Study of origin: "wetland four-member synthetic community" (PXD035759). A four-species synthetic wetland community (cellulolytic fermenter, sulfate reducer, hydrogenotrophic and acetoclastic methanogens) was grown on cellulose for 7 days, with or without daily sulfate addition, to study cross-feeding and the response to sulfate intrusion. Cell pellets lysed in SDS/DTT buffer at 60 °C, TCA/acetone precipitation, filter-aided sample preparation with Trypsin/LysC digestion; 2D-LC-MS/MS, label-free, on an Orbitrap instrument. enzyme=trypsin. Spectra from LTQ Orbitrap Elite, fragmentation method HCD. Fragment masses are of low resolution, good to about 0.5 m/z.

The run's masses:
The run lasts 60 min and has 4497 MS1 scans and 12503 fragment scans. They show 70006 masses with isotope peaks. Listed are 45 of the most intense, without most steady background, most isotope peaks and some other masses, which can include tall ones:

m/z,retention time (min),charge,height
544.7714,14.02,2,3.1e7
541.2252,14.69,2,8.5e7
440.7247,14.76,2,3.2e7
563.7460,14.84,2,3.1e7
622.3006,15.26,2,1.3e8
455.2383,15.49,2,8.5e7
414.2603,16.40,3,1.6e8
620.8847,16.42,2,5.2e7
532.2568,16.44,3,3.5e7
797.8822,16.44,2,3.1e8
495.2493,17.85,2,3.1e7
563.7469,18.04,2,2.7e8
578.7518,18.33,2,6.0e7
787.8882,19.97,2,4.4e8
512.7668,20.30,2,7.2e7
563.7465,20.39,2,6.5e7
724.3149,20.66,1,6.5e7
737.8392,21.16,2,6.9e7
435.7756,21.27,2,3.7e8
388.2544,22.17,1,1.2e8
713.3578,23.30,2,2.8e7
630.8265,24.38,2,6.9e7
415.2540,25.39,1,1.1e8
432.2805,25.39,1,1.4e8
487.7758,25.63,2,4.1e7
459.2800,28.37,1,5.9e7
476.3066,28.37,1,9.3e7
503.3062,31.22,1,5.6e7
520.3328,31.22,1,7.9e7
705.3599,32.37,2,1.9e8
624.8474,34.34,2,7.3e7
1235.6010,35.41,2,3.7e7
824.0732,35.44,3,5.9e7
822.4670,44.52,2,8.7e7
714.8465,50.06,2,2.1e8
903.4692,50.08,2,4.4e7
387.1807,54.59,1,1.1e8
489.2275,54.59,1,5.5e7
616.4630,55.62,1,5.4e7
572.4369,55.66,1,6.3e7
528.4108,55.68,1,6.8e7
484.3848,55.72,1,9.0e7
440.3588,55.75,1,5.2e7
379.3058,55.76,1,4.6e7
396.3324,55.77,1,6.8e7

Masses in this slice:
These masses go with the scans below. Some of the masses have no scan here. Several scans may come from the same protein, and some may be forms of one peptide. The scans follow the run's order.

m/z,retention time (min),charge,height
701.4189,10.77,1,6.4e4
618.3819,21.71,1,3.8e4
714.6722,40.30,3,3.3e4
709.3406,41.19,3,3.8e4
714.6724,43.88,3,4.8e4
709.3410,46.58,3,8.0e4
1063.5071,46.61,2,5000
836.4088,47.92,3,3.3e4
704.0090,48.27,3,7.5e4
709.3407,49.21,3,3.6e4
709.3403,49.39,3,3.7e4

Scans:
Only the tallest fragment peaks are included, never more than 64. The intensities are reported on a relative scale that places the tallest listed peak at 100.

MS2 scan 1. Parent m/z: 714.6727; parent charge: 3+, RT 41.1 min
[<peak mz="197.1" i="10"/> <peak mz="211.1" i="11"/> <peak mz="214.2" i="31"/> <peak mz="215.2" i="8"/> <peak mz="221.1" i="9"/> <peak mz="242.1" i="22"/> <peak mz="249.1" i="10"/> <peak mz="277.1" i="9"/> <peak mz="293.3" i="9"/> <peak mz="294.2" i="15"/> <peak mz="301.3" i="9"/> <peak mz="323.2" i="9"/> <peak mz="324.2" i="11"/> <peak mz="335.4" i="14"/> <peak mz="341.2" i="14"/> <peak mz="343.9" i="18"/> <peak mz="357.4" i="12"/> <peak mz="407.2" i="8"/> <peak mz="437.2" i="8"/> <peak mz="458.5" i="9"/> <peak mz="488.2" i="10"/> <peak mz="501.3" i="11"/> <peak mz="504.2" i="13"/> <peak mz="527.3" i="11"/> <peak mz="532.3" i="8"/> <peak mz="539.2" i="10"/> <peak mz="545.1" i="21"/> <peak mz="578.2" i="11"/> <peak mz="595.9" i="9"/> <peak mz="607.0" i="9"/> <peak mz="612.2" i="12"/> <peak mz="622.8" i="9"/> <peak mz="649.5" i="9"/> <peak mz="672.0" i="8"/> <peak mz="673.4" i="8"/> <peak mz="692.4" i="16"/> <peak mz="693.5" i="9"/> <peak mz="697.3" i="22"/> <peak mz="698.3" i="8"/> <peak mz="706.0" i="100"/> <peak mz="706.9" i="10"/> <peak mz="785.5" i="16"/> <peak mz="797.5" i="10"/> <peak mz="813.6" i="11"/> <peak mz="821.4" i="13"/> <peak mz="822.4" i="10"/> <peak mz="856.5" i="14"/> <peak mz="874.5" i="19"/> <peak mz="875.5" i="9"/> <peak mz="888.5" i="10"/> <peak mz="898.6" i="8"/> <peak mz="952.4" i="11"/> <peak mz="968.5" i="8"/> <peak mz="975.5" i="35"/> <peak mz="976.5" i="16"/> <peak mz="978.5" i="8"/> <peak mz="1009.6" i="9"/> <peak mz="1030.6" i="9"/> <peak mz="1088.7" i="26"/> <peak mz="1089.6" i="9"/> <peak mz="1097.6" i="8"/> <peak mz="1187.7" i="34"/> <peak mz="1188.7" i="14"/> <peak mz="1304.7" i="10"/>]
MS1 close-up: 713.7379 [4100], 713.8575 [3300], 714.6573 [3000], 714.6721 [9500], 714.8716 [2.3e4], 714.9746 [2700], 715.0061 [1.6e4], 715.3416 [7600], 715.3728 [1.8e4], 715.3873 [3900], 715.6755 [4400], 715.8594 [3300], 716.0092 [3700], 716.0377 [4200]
Match: MNKNPIVTFEM[+15.9949]ENGNIM[+15.9949]K
Estimated confidence: 0.99
From: Peptidyl-prolyl cis-trans isomerase (Ccel_1402, B8I1F8)
Peak annotations: [(277.1, "y2-NH3"), (293.3, "b5++"), (294.2, "y2"), (407.2, "y3"), (488.2, "b4"), (578.2, "y5"), (622.8, "y10++"), (673.4, "y11++"), (692.4, "y6"), (693.5, "y6 iso1"), (797.5, "b7"), (821.4, "y7"), (898.6, "b8"), (968.5, "y8"), (1097.6, "y9")]

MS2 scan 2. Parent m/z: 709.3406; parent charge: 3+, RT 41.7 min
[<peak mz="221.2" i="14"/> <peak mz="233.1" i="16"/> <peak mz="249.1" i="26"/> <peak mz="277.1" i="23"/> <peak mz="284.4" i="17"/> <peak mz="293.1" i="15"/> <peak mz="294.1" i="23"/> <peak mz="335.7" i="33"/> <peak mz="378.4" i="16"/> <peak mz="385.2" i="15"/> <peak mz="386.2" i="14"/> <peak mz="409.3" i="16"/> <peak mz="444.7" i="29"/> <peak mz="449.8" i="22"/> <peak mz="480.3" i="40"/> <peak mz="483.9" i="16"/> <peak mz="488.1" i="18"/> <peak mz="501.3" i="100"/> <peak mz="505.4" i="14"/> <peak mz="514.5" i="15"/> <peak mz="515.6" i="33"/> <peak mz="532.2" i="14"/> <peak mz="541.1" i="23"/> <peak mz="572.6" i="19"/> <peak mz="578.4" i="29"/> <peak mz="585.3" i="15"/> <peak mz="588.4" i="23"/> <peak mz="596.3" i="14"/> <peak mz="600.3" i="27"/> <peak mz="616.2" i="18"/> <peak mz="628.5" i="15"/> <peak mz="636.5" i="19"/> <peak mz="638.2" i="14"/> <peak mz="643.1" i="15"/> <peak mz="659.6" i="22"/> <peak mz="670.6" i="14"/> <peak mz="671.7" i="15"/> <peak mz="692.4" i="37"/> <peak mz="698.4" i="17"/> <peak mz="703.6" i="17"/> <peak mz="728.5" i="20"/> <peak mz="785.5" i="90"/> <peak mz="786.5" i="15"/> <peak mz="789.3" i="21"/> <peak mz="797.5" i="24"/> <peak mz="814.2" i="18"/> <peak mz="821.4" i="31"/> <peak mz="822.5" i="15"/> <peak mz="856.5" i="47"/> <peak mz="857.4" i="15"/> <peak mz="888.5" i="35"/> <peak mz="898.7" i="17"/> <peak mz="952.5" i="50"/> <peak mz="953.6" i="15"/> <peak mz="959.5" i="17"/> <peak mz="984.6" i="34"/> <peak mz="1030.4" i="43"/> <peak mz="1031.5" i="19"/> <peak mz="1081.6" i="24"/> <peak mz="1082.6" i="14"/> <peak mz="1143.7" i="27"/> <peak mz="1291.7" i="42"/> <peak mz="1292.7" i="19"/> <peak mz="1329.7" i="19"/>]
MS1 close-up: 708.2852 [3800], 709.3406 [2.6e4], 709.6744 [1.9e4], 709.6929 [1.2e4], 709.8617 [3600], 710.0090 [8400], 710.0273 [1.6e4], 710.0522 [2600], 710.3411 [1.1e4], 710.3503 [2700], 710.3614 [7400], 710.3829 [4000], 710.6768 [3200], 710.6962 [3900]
Compared with scan 1, the neutral mass is about 16.00 Da lighter. Shared peaks include scan 1's b4, b5++, b7, b8, y2, y5, y6 and y7. Shifted by that mass: scan 1's y8 to 952.5, y9 to 1081.6.
Match: MNKNPIVTFEMENGNIM[+15.9949]K
Estimated confidence: 0.99
From: Peptidyl-prolyl cis-trans isomerase (Ccel_1402, B8I1F8)
Peak annotations: [(277.1, "y2-NH3"), (293.1, "b5++"), (294.1, "y2"), (449.8, "b8++"), (488.1, "b4"), (514.5, "b9-H2O++"), (578.4, "y5"), (585.3, "b5"), (692.4, "y6"), (698.4, "b6"), (703.6, "parent-H2O+++"), (797.5, "b7"), (821.4, "y7"), (822.5, "y7 iso1"), (898.7, "b8"), (952.5, "y8"), (953.6, "y8 iso1"), (1081.6, "y9"), (1082.6, "y9 iso1"), (1329.7, "y11")]

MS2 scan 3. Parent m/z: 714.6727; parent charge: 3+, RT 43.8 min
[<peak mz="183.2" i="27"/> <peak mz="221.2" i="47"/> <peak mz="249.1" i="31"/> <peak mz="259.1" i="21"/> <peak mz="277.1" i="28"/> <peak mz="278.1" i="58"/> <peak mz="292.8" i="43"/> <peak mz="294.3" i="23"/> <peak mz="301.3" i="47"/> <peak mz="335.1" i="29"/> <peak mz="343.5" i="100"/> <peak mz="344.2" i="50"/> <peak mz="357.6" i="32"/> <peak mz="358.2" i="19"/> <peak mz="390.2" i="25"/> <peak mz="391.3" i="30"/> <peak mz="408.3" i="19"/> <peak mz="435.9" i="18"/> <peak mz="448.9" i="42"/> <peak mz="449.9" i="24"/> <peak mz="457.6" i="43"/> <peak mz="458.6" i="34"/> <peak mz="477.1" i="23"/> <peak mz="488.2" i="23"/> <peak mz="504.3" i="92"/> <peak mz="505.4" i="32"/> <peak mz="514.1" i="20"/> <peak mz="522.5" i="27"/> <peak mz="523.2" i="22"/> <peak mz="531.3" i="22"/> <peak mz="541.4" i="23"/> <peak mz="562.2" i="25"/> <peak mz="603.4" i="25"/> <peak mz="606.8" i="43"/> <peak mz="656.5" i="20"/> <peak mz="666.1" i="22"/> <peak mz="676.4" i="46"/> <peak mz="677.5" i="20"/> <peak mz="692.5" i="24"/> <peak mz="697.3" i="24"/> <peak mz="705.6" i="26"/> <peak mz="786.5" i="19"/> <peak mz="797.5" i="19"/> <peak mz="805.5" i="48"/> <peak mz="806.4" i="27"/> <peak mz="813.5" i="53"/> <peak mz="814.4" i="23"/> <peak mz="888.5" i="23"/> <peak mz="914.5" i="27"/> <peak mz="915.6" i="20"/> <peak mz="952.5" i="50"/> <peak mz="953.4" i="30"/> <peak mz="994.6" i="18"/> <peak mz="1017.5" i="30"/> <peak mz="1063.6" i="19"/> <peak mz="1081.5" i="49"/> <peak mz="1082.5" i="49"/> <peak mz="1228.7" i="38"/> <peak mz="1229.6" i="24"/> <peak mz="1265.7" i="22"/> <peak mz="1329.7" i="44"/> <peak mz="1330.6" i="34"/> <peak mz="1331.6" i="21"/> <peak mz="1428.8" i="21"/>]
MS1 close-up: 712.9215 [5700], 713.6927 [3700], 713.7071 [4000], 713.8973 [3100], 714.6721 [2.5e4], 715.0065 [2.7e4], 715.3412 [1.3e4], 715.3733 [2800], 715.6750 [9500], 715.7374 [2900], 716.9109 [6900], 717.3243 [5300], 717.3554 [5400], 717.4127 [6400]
Relative to scan 2, this peptide measures about 16.00 Da heavier. Recurring here: that scan's y8, y9 and y11. Moved by the same mass, divided by the ion's charge: that scan's b4 to 504.3, b5++ to 301.3, b7 to 813.5, b8 to 914.5.
Match: M[+15.9949]NKNPIVTFEM[+15.9949]ENGNIMK
Estimated confidence: 0.99
From: Peptidyl-prolyl cis-trans isomerase (Ccel_1402, B8I1F8)
Peak annotations: [(278.1, "y2"), (301.3, "b5++"), (357.6, "b6++"), (390.2, "b3"), (391.3, "y3"), (504.3, "b4"), (505.4, "y4"), (522.5, "b9-H2O++"), (531.3, "b9++"), (541.4, "y9++"), (562.2, "y5"), (656.5, "y11-H2O++"), (676.4, "y6"), (677.5, "y6 iso1"), (805.5, "y7"), (806.4, "y7 iso1"), (813.5, "b7"), (814.4, "b7 iso1"), (914.5, "b8"), (915.6, "b8 iso1"), (952.5, "y8"), (953.4, "y8 iso1"), (1063.6, "y9-H2O"), (1081.5, "y9"), (1228.7, "y10"), (1229.6, "y10 iso1"), (1329.7, "y11"), (1330.6, "y11 iso1"), (1428.8, "y12")]

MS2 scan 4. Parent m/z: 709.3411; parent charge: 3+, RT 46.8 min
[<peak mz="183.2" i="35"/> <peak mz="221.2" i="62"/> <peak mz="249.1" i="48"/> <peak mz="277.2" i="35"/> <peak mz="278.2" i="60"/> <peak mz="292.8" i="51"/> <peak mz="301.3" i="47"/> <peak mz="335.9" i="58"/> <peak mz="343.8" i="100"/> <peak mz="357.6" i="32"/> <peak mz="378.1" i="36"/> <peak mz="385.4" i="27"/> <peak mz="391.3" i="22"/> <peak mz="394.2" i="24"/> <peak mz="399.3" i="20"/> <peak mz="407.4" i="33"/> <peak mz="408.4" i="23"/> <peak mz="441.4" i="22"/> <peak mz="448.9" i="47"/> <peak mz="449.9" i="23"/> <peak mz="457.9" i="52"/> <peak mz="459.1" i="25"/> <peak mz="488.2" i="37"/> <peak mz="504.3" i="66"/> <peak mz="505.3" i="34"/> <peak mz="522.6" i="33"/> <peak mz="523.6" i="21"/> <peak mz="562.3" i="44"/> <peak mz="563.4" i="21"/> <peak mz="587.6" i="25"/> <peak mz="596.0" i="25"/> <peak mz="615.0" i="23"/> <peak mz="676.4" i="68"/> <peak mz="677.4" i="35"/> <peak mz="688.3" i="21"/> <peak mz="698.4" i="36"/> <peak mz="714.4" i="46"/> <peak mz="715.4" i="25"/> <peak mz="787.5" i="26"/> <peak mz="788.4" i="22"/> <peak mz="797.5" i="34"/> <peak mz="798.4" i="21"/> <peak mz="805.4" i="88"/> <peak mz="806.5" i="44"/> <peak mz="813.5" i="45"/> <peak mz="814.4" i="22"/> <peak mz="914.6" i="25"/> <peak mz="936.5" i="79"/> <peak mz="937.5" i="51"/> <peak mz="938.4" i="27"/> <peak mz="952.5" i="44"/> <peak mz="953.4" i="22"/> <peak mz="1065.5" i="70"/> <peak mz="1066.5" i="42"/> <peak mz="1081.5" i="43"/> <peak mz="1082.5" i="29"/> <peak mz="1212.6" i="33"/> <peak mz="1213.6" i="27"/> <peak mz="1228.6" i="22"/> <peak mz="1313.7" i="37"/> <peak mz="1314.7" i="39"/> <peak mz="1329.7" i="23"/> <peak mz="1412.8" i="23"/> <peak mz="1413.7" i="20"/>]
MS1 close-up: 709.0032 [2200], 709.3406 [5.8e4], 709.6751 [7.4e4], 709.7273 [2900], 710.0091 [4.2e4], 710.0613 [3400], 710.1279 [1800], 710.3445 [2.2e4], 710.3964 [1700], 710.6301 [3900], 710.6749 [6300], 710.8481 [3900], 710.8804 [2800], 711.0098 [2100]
Compared with scan 1, this peptide measures about 15.99 Da lighter. Shifted by that mass: scan 1's y2 to 278.2, y3 to 391.3, y5 to 562.3, y6 to 676.4, y7 to 805.4.
Match: M[+15.9949]NKNPIVTFEMENGNIMK
Estimated confidence: 0.98
From: Peptidyl-prolyl cis-trans isomerase (Ccel_1402, B8I1F8)
Peak annotations: [(278.2, "y2"), (301.3, "b5++"), (391.3, "y3"), (407.4, "b7++"), (457.9, "b8++"), (504.3, "b4"), (505.3, "y4"), (562.3, "y5"), (563.4, "y5 iso1"), (596.0, "b10++"), (676.4, "y6"), (677.4, "y6 iso1"), (714.4, "b6"), (715.4, "b6 iso1"), (805.4, "y7"), (806.5, "y7 iso1"), (813.5, "b7"), (814.4, "b7 iso1"), (914.6, "b8"), (936.5, "y8"), (937.5, "y8 iso1"), (1065.5, "y9"), (1066.5, "y9 iso1"), (1212.6, "y10"), (1213.6, "y10 iso1"), (1313.7, "y11"), (1412.8, "y12"), (1413.7, "y12 iso1")]

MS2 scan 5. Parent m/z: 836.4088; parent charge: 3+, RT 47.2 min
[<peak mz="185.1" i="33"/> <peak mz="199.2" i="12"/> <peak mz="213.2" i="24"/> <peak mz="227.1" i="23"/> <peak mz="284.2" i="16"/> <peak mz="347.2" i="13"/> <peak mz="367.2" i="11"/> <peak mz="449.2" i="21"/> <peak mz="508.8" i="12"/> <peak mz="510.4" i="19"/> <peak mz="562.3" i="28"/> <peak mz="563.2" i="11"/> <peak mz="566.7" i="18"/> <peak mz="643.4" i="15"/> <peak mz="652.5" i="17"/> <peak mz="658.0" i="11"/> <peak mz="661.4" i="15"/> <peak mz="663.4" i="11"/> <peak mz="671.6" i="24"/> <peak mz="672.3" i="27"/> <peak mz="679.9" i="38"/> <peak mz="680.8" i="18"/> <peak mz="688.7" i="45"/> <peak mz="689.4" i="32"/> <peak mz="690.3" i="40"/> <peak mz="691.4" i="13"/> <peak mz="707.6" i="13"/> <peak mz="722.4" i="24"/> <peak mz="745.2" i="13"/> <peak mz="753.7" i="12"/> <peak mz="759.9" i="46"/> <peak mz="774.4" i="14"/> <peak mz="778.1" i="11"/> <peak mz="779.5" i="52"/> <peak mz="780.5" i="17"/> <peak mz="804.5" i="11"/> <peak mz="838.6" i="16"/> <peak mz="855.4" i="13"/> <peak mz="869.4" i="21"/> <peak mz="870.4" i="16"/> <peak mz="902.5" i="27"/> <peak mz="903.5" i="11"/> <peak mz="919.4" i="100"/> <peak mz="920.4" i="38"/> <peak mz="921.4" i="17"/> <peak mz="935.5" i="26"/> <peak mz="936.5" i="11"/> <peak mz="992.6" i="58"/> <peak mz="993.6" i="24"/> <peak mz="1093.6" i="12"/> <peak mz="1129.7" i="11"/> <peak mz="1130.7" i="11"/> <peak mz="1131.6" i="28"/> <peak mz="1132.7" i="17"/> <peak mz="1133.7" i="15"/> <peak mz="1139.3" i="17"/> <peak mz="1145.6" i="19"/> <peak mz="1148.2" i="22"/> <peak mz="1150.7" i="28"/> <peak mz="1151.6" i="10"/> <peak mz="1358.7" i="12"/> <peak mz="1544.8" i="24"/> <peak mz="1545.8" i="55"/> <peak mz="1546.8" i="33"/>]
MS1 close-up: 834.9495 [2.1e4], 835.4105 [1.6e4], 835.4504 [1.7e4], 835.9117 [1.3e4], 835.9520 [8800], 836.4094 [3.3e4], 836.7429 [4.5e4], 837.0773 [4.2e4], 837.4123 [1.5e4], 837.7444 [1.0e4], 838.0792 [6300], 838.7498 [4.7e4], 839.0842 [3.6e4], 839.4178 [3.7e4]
Match: VIPGFM[+15.9949]IQGGDPEGTGVGGPDYSIK
Estimated confidence: 0.99
From: Peptidyl-prolyl cis-trans isomerase (Ccel_1402, B8I1F8)
Peak annotations: [(185.1, "a2"), (213.2, "b2"), (347.2, "y3"), (367.2, "b4"), (510.4, "y4"), (643.4, "b6-H2O"), (661.4, "b6"), (688.7, "y14++"), (722.4, "y6"), (774.4, "b7"), (778.1, "b16-H2O++"), (779.5, "y7"), (780.5, "y7 iso1"), (902.5, "b8"), (903.5, "b8 iso1"), (935.5, "y9"), (936.5, "y9 iso1"), (992.6, "y10"), (993.6, "y10 iso1"), (1093.6, "y11"), (1131.6, "b11"), (1132.7, "b11 iso1"), (1148.2, "y23++"), (1150.7, "y12"), (1151.6, "y12 iso1"), (1358.7, "y14-H2O")]

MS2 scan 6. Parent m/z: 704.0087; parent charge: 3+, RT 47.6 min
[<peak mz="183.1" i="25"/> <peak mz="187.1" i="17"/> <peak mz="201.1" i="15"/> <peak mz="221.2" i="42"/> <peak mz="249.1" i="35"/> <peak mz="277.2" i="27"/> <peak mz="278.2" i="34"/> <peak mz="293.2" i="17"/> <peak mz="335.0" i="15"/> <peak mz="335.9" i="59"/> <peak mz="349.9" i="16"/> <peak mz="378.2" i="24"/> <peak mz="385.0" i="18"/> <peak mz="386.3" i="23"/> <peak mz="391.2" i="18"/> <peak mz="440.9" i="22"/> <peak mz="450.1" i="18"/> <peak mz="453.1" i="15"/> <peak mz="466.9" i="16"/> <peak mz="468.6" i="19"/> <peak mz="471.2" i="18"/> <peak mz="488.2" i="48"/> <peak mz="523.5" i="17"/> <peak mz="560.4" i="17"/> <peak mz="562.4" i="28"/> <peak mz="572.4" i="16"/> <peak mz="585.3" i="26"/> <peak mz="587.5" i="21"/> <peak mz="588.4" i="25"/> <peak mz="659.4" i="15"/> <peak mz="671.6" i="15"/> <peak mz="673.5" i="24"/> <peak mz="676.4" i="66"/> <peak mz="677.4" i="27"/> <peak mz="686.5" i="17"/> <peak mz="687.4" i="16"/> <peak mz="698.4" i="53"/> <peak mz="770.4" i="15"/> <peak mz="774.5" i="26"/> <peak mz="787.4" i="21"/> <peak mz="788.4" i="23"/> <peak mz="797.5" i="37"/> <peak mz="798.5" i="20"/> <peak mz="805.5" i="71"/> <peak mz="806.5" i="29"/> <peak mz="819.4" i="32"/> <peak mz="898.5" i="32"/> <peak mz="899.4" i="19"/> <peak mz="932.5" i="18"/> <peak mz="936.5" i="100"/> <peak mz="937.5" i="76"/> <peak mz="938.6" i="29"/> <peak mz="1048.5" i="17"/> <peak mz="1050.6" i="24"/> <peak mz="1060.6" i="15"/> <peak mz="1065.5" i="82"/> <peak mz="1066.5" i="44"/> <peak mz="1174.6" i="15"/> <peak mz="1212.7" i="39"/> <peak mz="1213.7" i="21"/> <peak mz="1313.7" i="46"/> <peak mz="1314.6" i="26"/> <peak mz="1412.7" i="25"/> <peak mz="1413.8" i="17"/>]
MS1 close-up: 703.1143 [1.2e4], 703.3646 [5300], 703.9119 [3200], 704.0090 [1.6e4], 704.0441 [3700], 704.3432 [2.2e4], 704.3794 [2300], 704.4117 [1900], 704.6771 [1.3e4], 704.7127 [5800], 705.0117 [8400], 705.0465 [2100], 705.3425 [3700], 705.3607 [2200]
Compared with scan 2, the neutral mass is about 16.00 Da lighter. Recurring here: scan 2's b4, b5, b5++, b6, b7, b8 and b8++. Moved by the same mass: that scan's y2 to 278.2, y5 to 562.4, y6 to 676.4, y7 to 805.5, y8 to 936.5.
Match: MNKNPIVTFEMENGNIMK
Estimated confidence: 0.99
From: Peptidyl-prolyl cis-trans isomerase (Ccel_1402, B8I1F8)
Peak annotations: [(278.2, "y2"), (293.2, "b5++"), (349.9, "b6++"), (391.2, "y3"), (450.1, "b8++"), (488.2, "b4"), (523.5, "b9++"), (562.4, "y5"), (585.3, "b5"), (659.4, "y6-NH3"), (676.4, "y6"), (677.4, "y6 iso1"), (698.4, "b6"), (787.4, "y7-H2O"), (788.4, "y7-NH3"), (797.5, "b7"), (798.5, "b7 iso1"), (805.5, "y7"), (806.5, "y7 iso1"), (898.5, "b8"), (899.4, "b8 iso1"), (936.5, "y8"), (937.5, "y8 iso1"), (1048.5, "y9-NH3"), (1065.5, "y9"), (1066.5, "y9 iso1"), (1174.6, "b10"), (1212.7, "y10"), (1213.7, "y10 iso1"), (1313.7, "y11"), (1314.6, "y11 iso1"), (1412.7, "y12"), (1413.8, "y12 iso1")]

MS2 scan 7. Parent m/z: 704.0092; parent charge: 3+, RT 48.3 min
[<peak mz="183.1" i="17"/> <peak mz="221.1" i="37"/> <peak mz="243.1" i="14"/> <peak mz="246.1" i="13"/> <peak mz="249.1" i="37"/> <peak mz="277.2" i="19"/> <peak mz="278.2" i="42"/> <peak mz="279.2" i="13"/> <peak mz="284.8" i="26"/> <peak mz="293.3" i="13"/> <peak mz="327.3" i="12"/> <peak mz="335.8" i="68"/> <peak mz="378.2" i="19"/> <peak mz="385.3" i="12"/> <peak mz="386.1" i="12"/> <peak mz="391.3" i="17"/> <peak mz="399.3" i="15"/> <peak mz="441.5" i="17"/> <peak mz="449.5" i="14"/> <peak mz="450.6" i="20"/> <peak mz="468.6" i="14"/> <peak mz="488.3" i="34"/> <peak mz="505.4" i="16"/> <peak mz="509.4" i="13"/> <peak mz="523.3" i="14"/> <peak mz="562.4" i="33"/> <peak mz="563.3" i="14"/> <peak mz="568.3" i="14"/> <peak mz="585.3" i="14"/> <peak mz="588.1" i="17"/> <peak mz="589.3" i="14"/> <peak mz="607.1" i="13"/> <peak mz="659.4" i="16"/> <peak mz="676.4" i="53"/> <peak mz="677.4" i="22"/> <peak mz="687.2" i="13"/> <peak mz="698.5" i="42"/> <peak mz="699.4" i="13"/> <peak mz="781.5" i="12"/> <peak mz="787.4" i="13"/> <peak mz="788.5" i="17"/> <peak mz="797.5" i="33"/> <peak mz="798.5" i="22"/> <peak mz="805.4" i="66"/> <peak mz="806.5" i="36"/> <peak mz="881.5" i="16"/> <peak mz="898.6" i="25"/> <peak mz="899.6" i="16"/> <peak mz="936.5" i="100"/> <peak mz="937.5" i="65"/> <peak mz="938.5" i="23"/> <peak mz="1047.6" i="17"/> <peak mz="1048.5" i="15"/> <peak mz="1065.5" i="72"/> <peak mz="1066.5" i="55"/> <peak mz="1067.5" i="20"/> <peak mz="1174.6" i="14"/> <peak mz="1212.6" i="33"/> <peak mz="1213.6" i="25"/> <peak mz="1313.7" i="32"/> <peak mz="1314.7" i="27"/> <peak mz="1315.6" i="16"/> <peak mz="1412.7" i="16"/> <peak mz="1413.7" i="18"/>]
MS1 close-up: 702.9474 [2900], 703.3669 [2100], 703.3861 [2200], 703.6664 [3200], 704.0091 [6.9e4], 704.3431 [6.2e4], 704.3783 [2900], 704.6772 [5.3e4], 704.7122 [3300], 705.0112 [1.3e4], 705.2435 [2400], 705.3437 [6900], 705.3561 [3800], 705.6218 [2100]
Same precursor as scan 6. Shared peaks include that scan's y5, y6, y7, y8, y9, y10, y11 and y12.
Match: MNKNPIVTFEMENGNIMK
Estimated confidence: 0.99
From: Peptidyl-prolyl cis-trans isomerase (Ccel_1402, B8I1F8)
Peak annotations: [(246.1, "b2"), (278.2, "y2"), (293.3, "b5++"), (391.3, "y3"), (399.3, "b7++"), (488.3, "b4"), (505.4, "y4"), (523.3, "b9++"), (562.4, "y5"), (563.3, "y5 iso1"), (568.3, "b5-NH3"), (585.3, "b5"), (588.1, "b10++"), (607.1, "y10++"), (659.4, "y6-NH3"), (676.4, "y6"), (677.4, "y6 iso1"), (698.5, "b6"), (699.4, "b6 iso1"), (787.4, "y7-H2O"), (788.5, "y7-NH3"), (797.5, "b7"), (805.4, "y7"), (806.5, "y7 iso1"), (881.5, "b8-NH3"), (898.6, "b8"), (899.6, "b8 iso1"), (936.5, "y8"), (937.5, "y8 iso1"), (1047.6, "y9-H2O"), (1065.5, "y9"), (1066.5, "y9 iso1"), (1174.6, "b10"), (1212.6, "y10"), (1213.6, "y10 iso1"), (1313.7, "y11"), (1314.7, "y11 iso1"), (1412.7, "y12"), (1413.7, "y12 iso1")]

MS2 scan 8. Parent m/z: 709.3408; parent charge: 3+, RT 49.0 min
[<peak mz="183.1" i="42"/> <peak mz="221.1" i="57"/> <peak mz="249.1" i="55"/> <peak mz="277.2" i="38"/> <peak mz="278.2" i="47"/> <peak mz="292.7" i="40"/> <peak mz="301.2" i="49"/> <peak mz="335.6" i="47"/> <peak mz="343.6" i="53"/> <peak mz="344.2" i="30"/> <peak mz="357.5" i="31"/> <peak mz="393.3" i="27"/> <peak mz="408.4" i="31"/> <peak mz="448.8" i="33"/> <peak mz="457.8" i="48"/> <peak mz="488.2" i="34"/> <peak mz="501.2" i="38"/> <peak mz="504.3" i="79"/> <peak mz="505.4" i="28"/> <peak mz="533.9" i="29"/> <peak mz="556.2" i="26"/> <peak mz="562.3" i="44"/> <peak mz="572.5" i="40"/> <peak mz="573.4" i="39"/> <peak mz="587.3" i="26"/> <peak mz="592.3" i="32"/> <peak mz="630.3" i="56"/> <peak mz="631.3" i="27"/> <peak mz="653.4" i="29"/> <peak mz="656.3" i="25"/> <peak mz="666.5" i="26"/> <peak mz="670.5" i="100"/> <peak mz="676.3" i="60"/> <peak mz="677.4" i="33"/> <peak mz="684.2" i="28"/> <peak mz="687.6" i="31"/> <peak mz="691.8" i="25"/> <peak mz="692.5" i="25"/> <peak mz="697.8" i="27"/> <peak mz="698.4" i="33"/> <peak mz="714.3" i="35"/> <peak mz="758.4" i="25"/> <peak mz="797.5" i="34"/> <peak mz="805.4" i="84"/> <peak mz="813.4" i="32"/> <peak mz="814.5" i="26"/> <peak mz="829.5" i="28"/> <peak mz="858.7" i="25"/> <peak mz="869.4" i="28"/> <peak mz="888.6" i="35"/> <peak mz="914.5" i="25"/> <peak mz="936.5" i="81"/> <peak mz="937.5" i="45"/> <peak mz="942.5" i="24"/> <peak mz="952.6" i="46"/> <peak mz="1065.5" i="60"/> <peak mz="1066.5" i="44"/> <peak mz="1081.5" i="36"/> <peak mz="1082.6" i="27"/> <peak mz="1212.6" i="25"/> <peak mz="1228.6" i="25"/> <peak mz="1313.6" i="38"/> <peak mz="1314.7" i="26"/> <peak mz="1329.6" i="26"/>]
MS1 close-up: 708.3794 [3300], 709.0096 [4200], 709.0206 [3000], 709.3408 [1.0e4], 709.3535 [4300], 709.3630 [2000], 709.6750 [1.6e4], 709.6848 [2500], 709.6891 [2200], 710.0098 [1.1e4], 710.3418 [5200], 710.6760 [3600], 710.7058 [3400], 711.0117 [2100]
Same precursor as scan 4, but 2 min later. The peaks in common include that scan's y2, y5, y6, y7, y8, y9, y10 and y11.
Match: M[+15.9949]NKNPIVTFEMENGNIMK
Estimated confidence: 0.99
From: Peptidyl-prolyl cis-trans isomerase (Ccel_1402, B8I1F8)
Peak annotations: [(278.2, "y2"), (301.2, "b5++"), (457.8, "b8++"), (504.3, "b4"), (562.3, "y5"), (676.3, "y6"), (677.4, "y6 iso1"), (714.3, "b6"), (805.4, "y7"), (813.4, "b7"), (914.5, "b8"), (936.5, "y8"), (937.5, "y8 iso1"), (1065.5, "y9"), (1066.5, "y9 iso1"), (1212.6, "y10"), (1313.6, "y11"), (1314.7, "y11 iso1")]

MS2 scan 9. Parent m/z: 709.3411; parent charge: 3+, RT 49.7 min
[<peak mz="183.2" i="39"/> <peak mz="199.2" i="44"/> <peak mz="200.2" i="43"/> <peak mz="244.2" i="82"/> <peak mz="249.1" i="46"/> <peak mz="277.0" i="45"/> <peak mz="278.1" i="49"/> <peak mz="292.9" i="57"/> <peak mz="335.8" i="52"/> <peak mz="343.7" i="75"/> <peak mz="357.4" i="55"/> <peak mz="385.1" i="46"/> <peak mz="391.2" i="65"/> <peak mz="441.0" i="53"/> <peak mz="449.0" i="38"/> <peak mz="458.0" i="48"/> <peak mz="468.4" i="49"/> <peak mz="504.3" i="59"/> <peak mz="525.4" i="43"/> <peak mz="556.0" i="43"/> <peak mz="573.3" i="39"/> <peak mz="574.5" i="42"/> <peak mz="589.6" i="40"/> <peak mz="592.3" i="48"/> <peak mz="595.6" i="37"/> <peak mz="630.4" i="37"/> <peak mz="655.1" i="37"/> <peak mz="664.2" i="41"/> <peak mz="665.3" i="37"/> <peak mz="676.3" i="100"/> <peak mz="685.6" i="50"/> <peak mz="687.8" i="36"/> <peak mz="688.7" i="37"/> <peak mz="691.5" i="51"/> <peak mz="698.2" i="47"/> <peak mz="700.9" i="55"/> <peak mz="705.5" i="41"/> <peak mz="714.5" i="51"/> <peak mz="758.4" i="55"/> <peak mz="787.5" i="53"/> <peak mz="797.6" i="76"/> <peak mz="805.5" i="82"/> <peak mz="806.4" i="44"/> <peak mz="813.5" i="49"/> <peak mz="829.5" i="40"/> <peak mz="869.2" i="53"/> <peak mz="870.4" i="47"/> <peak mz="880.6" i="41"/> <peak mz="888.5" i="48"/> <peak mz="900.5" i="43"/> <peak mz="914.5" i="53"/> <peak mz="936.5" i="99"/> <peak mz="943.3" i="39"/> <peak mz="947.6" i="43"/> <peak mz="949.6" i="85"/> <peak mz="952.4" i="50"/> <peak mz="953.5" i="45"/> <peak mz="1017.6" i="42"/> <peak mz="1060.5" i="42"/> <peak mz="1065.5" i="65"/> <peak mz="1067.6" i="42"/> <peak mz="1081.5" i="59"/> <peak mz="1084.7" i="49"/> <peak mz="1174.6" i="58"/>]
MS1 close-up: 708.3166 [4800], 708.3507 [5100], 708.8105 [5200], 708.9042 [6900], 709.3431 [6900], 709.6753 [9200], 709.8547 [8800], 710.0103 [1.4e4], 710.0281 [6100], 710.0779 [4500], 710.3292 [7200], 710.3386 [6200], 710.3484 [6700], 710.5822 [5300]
Same precursor as scan 4, but 3 min later. Recurring here: that scan's b8, b8++, y2, y3, y6, y7, y8 and y9.
Match: M[+15.9949]NKNPIVTFEMENGNIMK
Estimated confidence: 0.90
Not ruled out: MNKNPIVTFEM[+15.9949]ENGNIMK [0.05]
The doubt is over which residue is modified.
From: Peptidyl-prolyl cis-trans isomerase (Ccel_1402, B8I1F8)
Peak annotations (best match): [(278.1, "y2"), (391.2, "y3"), (458.0, "b8++"), (504.3, "b4"), (676.3, "y6"), (714.5, "b6"), (805.5, "y7"), (806.4, "y7 iso1"), (813.5, "b7"), (869.2, "y15++"), (914.5, "b8"), (936.5, "y8"), (1065.5, "y9")]

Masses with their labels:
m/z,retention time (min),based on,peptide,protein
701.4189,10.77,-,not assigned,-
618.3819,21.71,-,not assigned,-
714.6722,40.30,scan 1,MNKNPIVTFEM[+15.9949]ENGNIM[+15.9949]K,Peptidyl-prolyl cis-trans isomerase (B8I1F8)
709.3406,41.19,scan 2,MNKNPIVTFEMENGNIM[+15.9949]K,Peptidyl-prolyl cis-trans isomerase (B8I1F8)
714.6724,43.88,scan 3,M[+15.9949]NKNPIVTFEM[+15.9949]ENGNIMK,Peptidyl-prolyl cis-trans isomerase (B8I1F8)
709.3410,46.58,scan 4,M[+15.9949]NKNPIVTFEMENGNIMK,Peptidyl-prolyl cis-trans isomerase (B8I1F8)
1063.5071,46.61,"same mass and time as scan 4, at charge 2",M[+15.9949]NKNPIVTFEMENGNIMK,Peptidyl-prolyl cis-trans isomerase (B8I1F8)
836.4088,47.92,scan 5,VIPGFM[+15.9949]IQGGDPEGTGVGGPDYSIK,Peptidyl-prolyl cis-trans isomerase (B8I1F8)
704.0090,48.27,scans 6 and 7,MNKNPIVTFEMENGNIMK,Peptidyl-prolyl cis-trans isomerase (B8I1F8)
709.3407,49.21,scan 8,M[+15.9949]NKNPIVTFEMENGNIMK,Peptidyl-prolyl cis-trans isomerase (B8I1F8)
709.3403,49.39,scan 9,M[+15.9949]NKNPIVTFEMENGNIMK (site uncertain),Peptidyl-prolyl cis-trans isomerase (B8I1F8)

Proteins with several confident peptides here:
- Scans 1, 2, 3, 4, 5, 6, 7, 8 and 9: 2 peptides of Peptidyl-prolyl cis-trans isomerase (Ccel_1402, B8I1F8). These scans cover residues 1-18 and 50-74 of its 173 residues.